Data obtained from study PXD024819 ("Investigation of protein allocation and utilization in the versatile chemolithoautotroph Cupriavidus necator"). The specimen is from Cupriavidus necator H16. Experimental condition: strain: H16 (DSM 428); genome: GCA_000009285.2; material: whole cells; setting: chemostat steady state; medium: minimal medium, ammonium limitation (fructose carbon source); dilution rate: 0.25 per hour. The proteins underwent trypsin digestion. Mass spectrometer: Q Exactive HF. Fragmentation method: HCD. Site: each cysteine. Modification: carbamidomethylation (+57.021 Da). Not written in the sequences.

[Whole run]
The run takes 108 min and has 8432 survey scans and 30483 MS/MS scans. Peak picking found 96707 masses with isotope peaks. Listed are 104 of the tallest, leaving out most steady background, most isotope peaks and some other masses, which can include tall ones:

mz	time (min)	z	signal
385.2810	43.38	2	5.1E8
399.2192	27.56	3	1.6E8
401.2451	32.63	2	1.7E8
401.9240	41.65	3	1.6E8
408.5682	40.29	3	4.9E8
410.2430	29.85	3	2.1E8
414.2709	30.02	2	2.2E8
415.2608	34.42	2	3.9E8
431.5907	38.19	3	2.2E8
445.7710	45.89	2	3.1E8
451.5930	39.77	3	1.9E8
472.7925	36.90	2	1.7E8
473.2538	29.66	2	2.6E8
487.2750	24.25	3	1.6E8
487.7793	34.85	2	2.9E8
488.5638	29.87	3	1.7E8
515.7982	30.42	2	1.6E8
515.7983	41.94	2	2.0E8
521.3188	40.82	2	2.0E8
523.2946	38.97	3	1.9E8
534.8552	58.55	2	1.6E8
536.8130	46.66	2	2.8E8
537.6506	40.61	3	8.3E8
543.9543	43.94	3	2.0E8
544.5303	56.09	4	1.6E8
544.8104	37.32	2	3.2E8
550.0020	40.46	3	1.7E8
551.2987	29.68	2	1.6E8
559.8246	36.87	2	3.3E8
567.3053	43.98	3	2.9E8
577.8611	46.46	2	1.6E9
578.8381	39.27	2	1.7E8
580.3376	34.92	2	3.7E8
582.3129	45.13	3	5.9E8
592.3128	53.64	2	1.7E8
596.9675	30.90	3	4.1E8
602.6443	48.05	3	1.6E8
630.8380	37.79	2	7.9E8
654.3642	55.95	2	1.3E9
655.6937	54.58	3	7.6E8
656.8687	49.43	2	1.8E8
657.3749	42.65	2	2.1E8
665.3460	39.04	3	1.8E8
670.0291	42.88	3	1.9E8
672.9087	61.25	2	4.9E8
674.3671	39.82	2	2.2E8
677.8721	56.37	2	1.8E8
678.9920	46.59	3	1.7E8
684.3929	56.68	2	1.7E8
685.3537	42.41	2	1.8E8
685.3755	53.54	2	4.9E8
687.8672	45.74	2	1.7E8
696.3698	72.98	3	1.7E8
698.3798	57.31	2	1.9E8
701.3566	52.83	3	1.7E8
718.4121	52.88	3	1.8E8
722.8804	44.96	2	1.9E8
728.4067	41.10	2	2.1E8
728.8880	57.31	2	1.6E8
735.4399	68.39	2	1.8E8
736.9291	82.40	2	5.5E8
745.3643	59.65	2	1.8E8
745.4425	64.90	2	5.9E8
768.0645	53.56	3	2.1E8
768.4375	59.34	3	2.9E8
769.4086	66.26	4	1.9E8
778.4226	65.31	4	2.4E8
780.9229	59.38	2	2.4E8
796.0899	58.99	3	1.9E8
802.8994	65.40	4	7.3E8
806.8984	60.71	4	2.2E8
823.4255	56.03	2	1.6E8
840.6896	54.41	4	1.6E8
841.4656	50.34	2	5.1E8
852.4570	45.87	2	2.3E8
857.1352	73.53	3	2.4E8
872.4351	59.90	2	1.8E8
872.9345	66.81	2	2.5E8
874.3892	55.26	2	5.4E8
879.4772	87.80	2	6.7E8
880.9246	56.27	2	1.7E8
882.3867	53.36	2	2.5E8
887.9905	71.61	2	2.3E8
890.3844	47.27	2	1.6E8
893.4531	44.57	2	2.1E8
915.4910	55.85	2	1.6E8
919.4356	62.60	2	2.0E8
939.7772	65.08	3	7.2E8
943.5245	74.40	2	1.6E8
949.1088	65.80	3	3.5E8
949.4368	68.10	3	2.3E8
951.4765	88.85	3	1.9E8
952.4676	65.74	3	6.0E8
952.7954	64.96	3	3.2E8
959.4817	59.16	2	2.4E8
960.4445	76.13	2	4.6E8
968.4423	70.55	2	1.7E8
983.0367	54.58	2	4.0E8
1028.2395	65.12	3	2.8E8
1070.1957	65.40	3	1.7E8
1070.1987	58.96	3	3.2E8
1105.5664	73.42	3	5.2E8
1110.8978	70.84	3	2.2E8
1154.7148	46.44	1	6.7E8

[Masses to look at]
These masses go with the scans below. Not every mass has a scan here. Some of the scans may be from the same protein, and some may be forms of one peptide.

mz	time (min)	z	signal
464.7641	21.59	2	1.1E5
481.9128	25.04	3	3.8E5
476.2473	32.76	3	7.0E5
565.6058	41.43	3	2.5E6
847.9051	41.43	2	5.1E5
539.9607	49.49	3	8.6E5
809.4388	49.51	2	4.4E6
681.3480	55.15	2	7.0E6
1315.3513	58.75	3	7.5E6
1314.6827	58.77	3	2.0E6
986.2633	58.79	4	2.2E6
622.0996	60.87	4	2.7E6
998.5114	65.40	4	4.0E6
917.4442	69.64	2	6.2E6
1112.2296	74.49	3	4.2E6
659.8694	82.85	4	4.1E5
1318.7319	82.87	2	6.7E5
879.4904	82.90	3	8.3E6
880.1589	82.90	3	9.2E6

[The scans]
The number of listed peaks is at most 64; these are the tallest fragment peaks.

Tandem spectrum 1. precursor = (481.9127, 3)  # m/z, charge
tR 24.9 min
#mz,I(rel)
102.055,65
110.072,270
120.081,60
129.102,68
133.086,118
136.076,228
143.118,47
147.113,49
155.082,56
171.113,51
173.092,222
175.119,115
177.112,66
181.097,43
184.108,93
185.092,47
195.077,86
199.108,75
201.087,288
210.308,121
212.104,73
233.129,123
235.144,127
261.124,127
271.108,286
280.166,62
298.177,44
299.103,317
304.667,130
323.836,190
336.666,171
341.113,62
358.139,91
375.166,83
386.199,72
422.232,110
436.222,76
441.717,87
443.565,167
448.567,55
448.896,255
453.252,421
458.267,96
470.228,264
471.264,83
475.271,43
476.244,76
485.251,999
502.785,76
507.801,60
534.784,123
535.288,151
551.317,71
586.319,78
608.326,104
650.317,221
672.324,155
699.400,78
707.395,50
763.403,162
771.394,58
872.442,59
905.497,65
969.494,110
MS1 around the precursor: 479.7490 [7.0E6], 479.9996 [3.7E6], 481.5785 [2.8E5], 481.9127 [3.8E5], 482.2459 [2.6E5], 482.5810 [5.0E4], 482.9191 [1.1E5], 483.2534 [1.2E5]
Marked peaks: y(1) (175.119), y(5)++ (336.666), y(6)++ (386.199), y(7) (872.442), y(8) (969.494), y(8)++ (485.251), y(9)++ (534.784), y(11)+++ (443.565), b(2) (212.104), b(3) (375.166), y(4)-CH4SO (471.264), y(5)-CH4SO (608.326), y(5)-CH4SO++ (304.667), y(6)-CH4SO (707.395), y(8)-CH4SO (905.497), y(8)-CH4SO++ (453.252), y(8)-H2O++ (476.244), y(9)-CH4SO++ (502.785), b(2)-NH3 (195.077), b(3)-NH3 (358.139), a(2) (184.108), int. VPT-H2O (280.166), int. VPT (298.177), Imm-H (110.072), Imm-Y (136.076), y(9)++ iso1 (535.288)
Peptide matches:
1. NPYVPTVHM(ox)NVR selected as M+1 | secure
Protein: Oxygen-dependent coproporphyrinogen-III oxidase (hemF, Q0KD61)

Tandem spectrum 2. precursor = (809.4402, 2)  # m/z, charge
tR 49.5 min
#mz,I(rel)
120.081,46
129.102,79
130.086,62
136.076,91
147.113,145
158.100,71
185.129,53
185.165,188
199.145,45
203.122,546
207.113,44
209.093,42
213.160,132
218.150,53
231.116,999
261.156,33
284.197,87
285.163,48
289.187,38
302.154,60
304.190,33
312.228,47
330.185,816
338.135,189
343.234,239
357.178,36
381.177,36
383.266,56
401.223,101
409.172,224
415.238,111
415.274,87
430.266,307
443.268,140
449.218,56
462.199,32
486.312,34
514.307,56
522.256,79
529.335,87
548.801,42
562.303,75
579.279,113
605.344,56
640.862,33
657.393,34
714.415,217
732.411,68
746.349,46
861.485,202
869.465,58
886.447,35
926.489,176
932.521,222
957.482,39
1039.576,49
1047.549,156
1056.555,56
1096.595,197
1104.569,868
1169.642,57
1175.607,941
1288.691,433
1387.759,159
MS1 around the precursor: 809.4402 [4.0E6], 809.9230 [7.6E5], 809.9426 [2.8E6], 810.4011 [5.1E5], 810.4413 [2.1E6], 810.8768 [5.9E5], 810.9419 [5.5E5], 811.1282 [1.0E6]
Marked peaks: y(1) (147.113), y(3) (343.234), y(4) (430.266), y(5) (529.335), y(6) (657.393), y(7) (714.415), y(8) (861.485), y(9) (932.521), y(10) (1047.549), y(11) (1104.569), y(12) (1175.607), y(13) (1288.691), y(14) (1387.759), b(2) (231.116), b(3) (330.185), b(4) (443.268), b(5) (514.307), y(1)-H2O (129.102), y(1)-NH3 (130.086), b(9)-H2O (886.447), a(2) (203.122), a(4) (415.274), a(5) (486.312), int. IA (185.129), int. VI-CO (185.165), int. VV (199.145), int. VI (213.160), int. VIA (284.197), int. VVI (312.228), int. IAGD (357.178), int. VVIA (383.266), Imm-F (120.081)
Peptide matches:
1. MVVIAGDAFGQVSPVK | secure
Protein: Pirin family protein (H16_A0355, Q0KER5)

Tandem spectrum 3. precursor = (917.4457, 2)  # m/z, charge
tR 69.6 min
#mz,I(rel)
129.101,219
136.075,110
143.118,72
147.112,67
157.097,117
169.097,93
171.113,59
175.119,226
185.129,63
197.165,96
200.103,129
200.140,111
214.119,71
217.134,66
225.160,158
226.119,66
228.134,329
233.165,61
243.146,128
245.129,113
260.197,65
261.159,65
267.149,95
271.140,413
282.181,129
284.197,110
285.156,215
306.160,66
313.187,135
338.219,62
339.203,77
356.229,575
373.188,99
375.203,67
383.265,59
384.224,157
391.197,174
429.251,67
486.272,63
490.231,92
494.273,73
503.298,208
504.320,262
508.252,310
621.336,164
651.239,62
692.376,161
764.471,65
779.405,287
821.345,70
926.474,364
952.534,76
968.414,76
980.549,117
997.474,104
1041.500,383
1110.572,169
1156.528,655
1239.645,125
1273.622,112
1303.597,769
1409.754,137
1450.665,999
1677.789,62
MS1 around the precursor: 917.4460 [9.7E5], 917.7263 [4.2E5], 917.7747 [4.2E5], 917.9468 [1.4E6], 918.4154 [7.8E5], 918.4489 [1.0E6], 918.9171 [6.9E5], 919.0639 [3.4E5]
Marked peaks: y(1) (175.119), y(4) (508.252), y(5) (621.336), y(6) (692.376), y(7) (779.405), y(8) (926.474), y(9) (1041.500), y(10) (1156.528), y(11) (1303.597), y(12) (1450.665), y(15) (1677.789), b(2) (157.097), b(3) (214.119), b(4) (271.140), b(5) (384.224), a(2) (129.101), a(4) (243.146), a(5) (356.229), int. GI-CO (143.118), int. GI (171.113), int. AL (185.129), int. GGI (228.134), int. IF-CO (233.165), int. IF (261.159), int. GGIF (375.203)
Peptide matches:
1. GVGGIFFDDFSALGFER | secure
Protein: Oxygen-dependent coproporphyrinogen-III oxidase (hemF, Q0KD61)

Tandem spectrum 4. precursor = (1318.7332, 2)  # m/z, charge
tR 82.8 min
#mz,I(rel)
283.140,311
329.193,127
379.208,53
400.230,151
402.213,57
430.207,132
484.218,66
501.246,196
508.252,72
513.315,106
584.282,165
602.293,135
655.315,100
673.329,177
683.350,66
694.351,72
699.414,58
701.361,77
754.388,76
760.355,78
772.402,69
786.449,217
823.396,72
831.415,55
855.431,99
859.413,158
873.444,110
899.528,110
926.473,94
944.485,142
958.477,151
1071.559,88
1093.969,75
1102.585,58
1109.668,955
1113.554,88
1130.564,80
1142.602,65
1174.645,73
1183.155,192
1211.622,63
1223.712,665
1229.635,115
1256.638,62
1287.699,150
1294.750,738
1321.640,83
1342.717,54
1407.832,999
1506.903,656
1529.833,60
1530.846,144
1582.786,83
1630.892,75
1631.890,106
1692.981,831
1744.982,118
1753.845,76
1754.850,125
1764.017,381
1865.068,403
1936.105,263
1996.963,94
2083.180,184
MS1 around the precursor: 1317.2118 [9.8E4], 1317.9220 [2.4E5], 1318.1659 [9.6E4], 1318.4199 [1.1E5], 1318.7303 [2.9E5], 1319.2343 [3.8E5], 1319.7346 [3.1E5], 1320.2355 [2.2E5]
Marked peaks: y(3) (329.193), y(4) (400.230), y(5) (513.315), y(7) (699.414), y(8) (786.449), y(9) (899.528), y(11) (1109.668), y(12) (1223.712), y(13) (1294.750), y(14) (1407.832), y(15) (1506.903), y(16) (1692.981), y(17) (1764.017), y(18) (1865.068), y(19) (1936.105), y(20) (2083.180), y(23)++ (1183.155), b(7) (701.361), b(8) (772.402), b(9) (873.444), b(10) (944.485), b(11) (1130.564), b(12) (1229.635), b(13) (1342.717), y(23)-NH3++ (1174.645), b(7)-H2O (683.350), b(8)-H2O (754.388), b(9)-H2O (855.431), b(10)-H2O (926.473), b(12)-H2O (1211.622), int. PGQ (283.140), int. PGQF (430.207), int. PGQFA (501.246), int. PGQFAT (602.293)
Peptide matches:
1. GLTPGQFATAWVLANPIISSVIAGPR | secure
Protein: Aldo/keto reductase (H16_B2508, Q0JY84)

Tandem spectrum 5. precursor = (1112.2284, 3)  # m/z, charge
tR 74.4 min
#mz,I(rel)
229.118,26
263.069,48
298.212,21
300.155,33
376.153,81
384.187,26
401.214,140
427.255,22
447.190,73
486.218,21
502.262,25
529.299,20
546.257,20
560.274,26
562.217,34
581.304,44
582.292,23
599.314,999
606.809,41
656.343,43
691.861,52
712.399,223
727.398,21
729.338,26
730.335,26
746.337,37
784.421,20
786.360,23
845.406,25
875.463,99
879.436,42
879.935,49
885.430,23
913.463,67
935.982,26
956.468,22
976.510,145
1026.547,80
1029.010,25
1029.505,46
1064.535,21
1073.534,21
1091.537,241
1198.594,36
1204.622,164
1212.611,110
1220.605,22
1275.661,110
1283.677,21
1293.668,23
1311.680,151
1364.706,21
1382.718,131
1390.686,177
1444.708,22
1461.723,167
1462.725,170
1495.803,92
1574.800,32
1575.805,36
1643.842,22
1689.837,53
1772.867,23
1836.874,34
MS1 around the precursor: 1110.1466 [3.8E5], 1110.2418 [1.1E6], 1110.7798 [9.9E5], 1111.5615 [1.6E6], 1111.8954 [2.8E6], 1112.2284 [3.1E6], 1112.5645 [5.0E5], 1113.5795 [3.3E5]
Marked peaks: nothing assigned
Peptide matches: unassigned

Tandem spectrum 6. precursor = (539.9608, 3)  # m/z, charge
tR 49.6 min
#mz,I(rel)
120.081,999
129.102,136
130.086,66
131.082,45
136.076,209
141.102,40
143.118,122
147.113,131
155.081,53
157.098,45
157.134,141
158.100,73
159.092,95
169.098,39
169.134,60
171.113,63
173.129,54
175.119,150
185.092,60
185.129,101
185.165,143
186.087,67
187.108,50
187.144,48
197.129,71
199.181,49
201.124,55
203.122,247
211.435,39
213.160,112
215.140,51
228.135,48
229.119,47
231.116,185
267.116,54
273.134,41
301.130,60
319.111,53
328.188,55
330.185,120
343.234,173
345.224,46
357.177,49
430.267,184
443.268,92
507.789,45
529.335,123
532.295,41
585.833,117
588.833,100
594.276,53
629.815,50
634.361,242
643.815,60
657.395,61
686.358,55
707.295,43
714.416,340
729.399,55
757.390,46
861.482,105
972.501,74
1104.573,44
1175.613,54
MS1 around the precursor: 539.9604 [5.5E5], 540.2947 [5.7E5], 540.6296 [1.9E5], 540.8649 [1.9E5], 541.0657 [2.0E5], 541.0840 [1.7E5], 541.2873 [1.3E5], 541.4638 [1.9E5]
The same neutral mass as scan 2, in a different charge state and at about the same time. Shared peaks include that scan's y(3), y(4), y(5), y(6), y(7), y(8), y(11) and y(12).
Marked peaks: y(1) (147.113), y(3) (343.234), y(4) (430.267), y(5) (529.335), y(6) (657.395), y(7) (714.416), y(8) (861.482), y(11) (1104.573), y(12) (1175.613), b(2) (231.116), b(3) (330.185), b(4) (443.268), b(7) (686.358), b(8) (757.390), y(1)-H2O (129.102), y(1)-NH3 (130.086), a(2) (203.122), a(8) (729.399), int. SP-CO (157.098), int. IA-CO (157.134), int. VS-H2O (169.098), int. PV-CO (169.134), int. SP (185.092), int. IA (185.129), int. VI-CO (185.165), int. GQ (186.087), int. VS (187.108), int. PV (197.129), int. VI (213.160), int. QV (228.135), int. IAGD (357.177), Imm-F (120.081)
Peptide matches:
1. MVVIAGDAFGQVSPVK | secure
Protein: Pirin family protein (H16_A0355, Q0KER5)

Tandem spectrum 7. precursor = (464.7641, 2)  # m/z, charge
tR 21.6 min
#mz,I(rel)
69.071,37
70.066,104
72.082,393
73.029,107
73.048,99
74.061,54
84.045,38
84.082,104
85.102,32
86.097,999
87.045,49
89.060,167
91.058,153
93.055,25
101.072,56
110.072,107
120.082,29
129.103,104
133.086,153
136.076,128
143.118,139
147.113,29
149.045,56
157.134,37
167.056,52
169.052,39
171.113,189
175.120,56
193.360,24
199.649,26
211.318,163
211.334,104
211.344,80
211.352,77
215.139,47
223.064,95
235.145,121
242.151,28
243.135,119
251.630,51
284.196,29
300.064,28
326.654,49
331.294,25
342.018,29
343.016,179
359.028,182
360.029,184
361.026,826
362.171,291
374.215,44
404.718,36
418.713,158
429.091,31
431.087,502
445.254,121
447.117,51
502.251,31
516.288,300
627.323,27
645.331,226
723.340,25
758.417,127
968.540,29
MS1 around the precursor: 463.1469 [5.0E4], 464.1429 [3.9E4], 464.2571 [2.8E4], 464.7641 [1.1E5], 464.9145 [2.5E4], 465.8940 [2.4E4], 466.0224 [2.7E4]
Marked peaks: y(1) (175.120), y(3) (374.215), y(4) (445.254), y(5) (516.288), y(6) (645.331), y(7) (758.417), b(2) (171.113), b(3) (284.196), y(6)-H2O (627.323), a(2) (143.118), Imm-V (72.082), Imm-E-H2O (84.045), Imm-L/I (86.097), Imm-Q (101.072)
Peptide matches:
1. VAIEAAAQR | secure
Protein: Pirin family protein (H16_A0355, Q0KER5)

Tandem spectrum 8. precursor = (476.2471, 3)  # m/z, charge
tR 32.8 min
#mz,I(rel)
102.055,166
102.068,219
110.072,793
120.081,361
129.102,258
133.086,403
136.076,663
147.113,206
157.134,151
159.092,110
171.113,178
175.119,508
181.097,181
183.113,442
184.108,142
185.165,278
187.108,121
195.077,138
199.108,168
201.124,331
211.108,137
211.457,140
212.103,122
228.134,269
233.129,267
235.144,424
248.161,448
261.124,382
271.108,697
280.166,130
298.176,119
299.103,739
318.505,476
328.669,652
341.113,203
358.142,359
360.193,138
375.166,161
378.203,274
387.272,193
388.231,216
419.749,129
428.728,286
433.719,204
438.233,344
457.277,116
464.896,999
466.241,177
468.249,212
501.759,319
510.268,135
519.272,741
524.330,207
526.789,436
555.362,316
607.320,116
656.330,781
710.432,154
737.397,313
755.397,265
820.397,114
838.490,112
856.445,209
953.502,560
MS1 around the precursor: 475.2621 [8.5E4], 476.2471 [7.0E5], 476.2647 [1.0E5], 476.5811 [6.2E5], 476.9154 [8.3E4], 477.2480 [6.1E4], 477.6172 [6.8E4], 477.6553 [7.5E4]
Marked peaks: y(1) (175.119), y(3) (388.231), y(4) (519.272), y(5) (656.330), y(5)++ (328.669), y(6) (755.397), y(6)++ (378.203), y(7) (856.445), y(7)++ (428.728), y(8) (953.502), y(9)++ (526.789), y(11)+++ (438.233), b(2) (212.103), b(3) (375.166), y(8)-H2O++ (468.249), b(2)-NH3 (195.077), b(3)-NH3 (358.142), a(2) (184.108), int. VPT-H2O (280.166), int. VPT (298.176), int. PYV (360.193), Imm-H (110.072), Imm-Y (136.076)
Peptide matches:
1. NPYVPTVHMNVR | secure
Protein: Oxygen-dependent coproporphyrinogen-III oxidase (hemF, Q0KD61)

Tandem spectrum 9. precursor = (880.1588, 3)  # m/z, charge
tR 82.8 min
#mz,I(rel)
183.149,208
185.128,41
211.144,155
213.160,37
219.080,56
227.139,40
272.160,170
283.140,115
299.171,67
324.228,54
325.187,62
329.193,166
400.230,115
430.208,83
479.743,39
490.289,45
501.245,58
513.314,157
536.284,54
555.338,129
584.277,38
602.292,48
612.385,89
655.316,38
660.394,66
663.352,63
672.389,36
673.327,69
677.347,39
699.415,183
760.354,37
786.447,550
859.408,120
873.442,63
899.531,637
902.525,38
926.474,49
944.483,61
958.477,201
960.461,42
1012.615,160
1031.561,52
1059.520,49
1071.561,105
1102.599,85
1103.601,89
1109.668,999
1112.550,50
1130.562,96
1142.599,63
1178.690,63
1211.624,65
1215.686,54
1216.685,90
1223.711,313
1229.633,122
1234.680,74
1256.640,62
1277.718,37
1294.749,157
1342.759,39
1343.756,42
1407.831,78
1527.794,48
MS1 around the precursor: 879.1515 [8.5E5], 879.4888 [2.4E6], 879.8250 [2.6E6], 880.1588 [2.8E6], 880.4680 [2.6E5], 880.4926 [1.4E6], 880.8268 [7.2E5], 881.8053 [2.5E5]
Marked peaks: y(3) (329.193), y(4) (400.230), y(5) (513.314), y(6) (612.385), y(7) (699.415), y(8) (786.447), y(9) (899.531), y(10) (1012.615), y(11) (1109.668), y(11)++ (555.338), y(12) (1223.711), y(13) (1294.749), y(14) (1407.831), b(3) (272.160), b(9) (873.442), b(10) (944.483), b(11) (1130.562), b(12) (1229.633), b(15) (1527.794), y(13)-NH3 (1277.718), b(6)-H2O (536.284), b(10)-H2O (926.474), b(11)-H2O (1112.550), b(12)-H2O (1211.624), int. PI-CO (183.149), int. LA (185.128), int. PI (211.144), int. VL (213.160), int. PGQ (283.140), int. LAN (299.171), int. PII (324.228), int. NPI (325.187), int. PGQF (430.208), int. PGQFA (501.245), int. PGQFAT (602.292)
Peptide matches:
1. GLTPGQFATAWVLANPIISSVIAGPR selected as M+2 | secure
Protein: Aldo/keto reductase (H16_B2508, Q0JY84)

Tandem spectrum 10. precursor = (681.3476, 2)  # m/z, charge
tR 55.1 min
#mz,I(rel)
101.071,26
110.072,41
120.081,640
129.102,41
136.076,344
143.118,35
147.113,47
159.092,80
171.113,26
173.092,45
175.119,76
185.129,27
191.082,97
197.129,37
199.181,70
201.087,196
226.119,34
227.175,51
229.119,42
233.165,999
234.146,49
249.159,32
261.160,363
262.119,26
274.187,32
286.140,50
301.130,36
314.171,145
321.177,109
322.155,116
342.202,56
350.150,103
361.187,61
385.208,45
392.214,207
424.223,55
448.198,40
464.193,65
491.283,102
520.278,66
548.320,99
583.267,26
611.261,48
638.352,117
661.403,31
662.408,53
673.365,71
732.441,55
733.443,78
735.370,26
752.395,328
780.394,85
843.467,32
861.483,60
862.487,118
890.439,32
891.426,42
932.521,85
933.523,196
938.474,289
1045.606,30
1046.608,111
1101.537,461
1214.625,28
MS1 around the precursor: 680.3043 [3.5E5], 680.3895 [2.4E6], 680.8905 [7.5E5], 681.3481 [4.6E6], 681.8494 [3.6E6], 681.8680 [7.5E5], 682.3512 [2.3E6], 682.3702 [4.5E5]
Marked peaks: y(1) (147.113), y(2) (234.146), y(3) (321.177), y(4) (392.214), y(5) (491.283), y(6) (638.352), y(7) (752.395), y(8) (938.474), y(9) (1101.537), y(10) (1214.625), b(2) (261.160), b(3) (424.223), y(1)-H2O (129.102), y(7)-NH3 (735.370), a(2) (233.165), int. VA-CO (143.118), int. VA (171.113), int. NF (262.119), int. WN (301.130), int. YW-CO (322.155), int. YW (350.150), int. NFV (361.187), int. WNF (448.198), int. YWN (464.193), int. YWNF (611.261), Imm-F (120.081), Imm-Y (136.076), Imm-W (159.092)
Peptide matches:
1. FIYWNFVASSK | secure
Protein: Pirin family protein (H16_A0355, Q0KER5)
Likely interfering peptide: AEILAEALPYIR, 2+, precursor 679.89. Ions: y(1) (175.119), b(2) (201.087), b(3) (314.171), y(4) (548.320), y(5) (661.403), y(6) (732.441), y(7) (861.483), y(8) (932.521), y(9) (1045.606)

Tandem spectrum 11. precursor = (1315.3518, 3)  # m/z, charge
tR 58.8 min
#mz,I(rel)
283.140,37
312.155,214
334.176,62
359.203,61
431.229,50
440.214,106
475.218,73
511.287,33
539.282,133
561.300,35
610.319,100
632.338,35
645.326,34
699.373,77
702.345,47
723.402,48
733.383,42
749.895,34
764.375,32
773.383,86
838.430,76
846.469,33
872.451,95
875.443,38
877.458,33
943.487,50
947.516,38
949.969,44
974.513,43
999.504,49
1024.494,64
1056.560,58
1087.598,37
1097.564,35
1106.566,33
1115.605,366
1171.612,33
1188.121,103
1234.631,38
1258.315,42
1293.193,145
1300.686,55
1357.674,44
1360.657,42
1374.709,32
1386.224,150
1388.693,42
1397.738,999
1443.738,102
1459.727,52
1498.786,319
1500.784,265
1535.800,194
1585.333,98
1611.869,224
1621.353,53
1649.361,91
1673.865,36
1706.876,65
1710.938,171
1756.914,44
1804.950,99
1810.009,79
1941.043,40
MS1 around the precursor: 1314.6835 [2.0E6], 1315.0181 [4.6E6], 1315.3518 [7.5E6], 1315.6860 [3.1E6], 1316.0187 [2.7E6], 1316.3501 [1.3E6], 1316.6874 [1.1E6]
Marked peaks: y(3) (359.203), y(5) (561.300), y(6) (632.338), y(7) (733.383), y(8) (846.469), y(9) (947.516), y(11) (1115.605), y(13) (1300.686), y(14) (1397.738), y(14)++ (699.373), y(15) (1498.786), y(15)++ (749.895), y(16) (1611.869), y(17) (1710.938), y(18) (1810.009), y(19) (1941.043), y(23)++ (1188.121), y(25)++ (1293.193), y(27)++ (1386.224), y(28)++ (1443.738), y(30)++ (1535.800), y(31)++ (1585.333), y(33)++ (1649.361), y(34)++ (1706.876), y(36)++ (1804.950), b(3) (334.176), b(4) (431.229), b(6) (645.326), b(7) (702.345), b(8) (773.383), b(9) (872.451), b(10) (943.487), b(14) (1357.674), int. PGQ (283.140), int. PVD (312.155), int. PVDGA (440.214), int. YPVD (475.218), int. PVDGAV (539.282)
Peptide matches:
1. GIYPVDGAVALDGEPLPAEHMVVLTPGQPATLTATTPSR selected as M+2 | secure
Protein: Pirin family protein (H16_A0355, Q0KER5)

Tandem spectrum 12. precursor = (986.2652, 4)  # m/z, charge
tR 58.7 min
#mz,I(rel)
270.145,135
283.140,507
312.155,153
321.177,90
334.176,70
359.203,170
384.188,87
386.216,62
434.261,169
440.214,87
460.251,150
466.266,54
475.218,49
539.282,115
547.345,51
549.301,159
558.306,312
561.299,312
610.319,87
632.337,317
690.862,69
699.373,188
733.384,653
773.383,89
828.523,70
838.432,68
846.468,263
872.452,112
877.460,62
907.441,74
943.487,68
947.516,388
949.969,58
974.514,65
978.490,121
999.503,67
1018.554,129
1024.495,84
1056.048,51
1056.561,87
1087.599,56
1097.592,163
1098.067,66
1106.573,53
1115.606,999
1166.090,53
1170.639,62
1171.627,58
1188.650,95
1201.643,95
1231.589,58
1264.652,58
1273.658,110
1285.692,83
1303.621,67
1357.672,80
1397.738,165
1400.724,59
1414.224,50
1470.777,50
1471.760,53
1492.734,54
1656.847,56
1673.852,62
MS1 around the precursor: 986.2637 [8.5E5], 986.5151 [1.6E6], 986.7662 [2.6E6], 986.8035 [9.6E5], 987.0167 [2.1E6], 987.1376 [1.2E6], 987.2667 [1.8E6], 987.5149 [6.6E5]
Marked peaks: y(3) (359.203), y(4) (460.251), y(5) (561.299), y(6) (632.337), y(7) (733.384), y(8) (846.468), y(9) (947.516), y(10) (1018.554), y(11) (1115.606), y(11)++ (558.306), y(14) (1397.738), y(14)++ (699.373), b(3) (334.176), b(8) (773.383), b(9) (872.452), b(10) (943.487), b(14) (1357.672), b(23)++ (1166.090), b(28)++ (1414.224), y(11)-H2O (1097.592), y(11)-H2O++ (549.301), y(14)-NH3++ (690.862), int. PAT (270.145), int. PGQ (283.140), int. PVD (312.155), int. TPGQ (384.188), int. PVDGA (440.214), int. YPVD (475.218), int. PVDGAV (539.282)
Peptide matches:
1. GIYPVDGAVALDGEPLPAEHMVVLTPGQPATLTATTPSR | probable
Protein: Pirin family protein (H16_A0355, Q0KER5)

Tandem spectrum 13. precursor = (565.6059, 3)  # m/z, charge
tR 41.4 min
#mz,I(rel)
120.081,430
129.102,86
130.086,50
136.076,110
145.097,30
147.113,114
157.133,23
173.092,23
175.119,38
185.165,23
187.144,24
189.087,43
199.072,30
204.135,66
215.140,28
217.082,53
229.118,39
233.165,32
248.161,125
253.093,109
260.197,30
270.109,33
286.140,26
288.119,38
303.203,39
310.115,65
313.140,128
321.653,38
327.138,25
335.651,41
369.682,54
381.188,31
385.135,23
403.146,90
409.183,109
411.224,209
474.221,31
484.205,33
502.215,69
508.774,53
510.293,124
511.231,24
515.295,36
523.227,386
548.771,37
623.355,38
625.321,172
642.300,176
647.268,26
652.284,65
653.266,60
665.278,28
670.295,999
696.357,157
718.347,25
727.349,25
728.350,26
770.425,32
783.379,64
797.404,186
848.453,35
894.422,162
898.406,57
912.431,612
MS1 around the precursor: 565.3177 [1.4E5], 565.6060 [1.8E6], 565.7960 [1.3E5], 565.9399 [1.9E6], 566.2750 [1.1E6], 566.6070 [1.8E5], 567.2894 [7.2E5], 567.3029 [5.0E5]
Marked peaks: y(1) (147.113), y(2) (248.161), y(3) (411.224), y(4) (510.293), y(5) (625.321), y(6) (696.357), y(7) (797.404), y(8) (912.431), b(2) (253.093), b(3) (310.115), b(4) (409.183), b(5) (523.227), b(6) (670.295), b(6)++ (335.651), b(7) (783.379), b(8) (898.406), y(1)-H2O (129.102), y(1)-NH3 (130.086), y(8)-H2O (894.422), b(6)-H2O (652.284), b(6)-NH3 (653.266), b(6)-NH3++ (327.138), a(4) (381.188), a(6) (642.300), int. TA-CO (145.097), int. TA (173.092), int. DT-CO (189.087), int. DT-H2O (199.072), int. DT (217.082), int. ID (229.118), int. DTA-H2O (270.109), int. ADV (286.140), int. DTA (288.119), int. DTAD (403.146), Imm-F (120.081), Imm-Y (136.076)
Peptide matches:
1. DHGVNFIDTADVYTK | secure
Protein: Aldo/keto reductase (H16_B2508, Q0JY84)

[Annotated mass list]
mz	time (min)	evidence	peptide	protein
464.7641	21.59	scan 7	VAIEAAAQR	Pirin family protein (Q0KER5)
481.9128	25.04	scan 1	NPYVPTVHM(ox)NVR selected as M+1	hemF
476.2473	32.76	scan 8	NPYVPTVHMNVR	hemF
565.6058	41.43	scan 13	DHGVNFIDTADVYTK	Aldo/keto reductase (Q0JY84)
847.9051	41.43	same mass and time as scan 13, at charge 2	DHGVNFIDTADVYTK	Aldo/keto reductase (Q0JY84)
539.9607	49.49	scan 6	MVVIAGDAFGQVSPVK	Pirin family protein (Q0KER5)
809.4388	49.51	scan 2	MVVIAGDAFGQVSPVK	Pirin family protein (Q0KER5)
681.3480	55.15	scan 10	FIYWNFVASSK	Pirin family protein (Q0KER5)
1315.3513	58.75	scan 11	GIYPVDGAVALDGEPLPAEHMVVLTPGQPATLTATTPSR selected as M+2	Pirin family protein (Q0KER5)
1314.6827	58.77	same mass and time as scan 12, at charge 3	GIYPVDGAVALDGEPLPAEHMVVLTPGQPATLTATTPSR	Pirin family protein (Q0KER5)
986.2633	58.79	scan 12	GIYPVDGAVALDGEPLPAEHMVVLTPGQPATLTATTPSR	Pirin family protein (Q0KER5)
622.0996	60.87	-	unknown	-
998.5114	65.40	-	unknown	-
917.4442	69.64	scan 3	GVGGIFFDDFSALGFER	hemF
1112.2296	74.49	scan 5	unknown	-
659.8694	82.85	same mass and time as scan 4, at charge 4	GLTPGQFATAWVLANPIISSVIAGPR	Aldo/keto reductase (Q0JY84)
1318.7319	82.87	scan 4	GLTPGQFATAWVLANPIISSVIAGPR	Aldo/keto reductase (Q0JY84)
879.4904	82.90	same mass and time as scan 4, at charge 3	GLTPGQFATAWVLANPIISSVIAGPR	Aldo/keto reductase (Q0JY84)
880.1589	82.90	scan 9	GLTPGQFATAWVLANPIISSVIAGPR selected as M+2	Aldo/keto reductase (Q0JY84)

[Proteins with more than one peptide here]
- Scans 1, 3 and 8: 2 peptides of Oxygen-dependent coproporphyrinogen-III oxidase (hemF, Q0KD61). These scans cover residues 102-113 and 184-200 of its 303 residues.
- Scans 2, 6, 7, 10, 11 and 12: 4 peptides of Pirin family protein (H16_A0355, Q0KER5). These scans cover residues 154-169, 197-235 and 249-268 of its 291 residues.
- Scans 4, 9 and 13: 2 peptides of Aldo/keto reductase (H16_B2508, Q0JY84). These scans cover residues 46-60 and 263-288 of its 344 residues.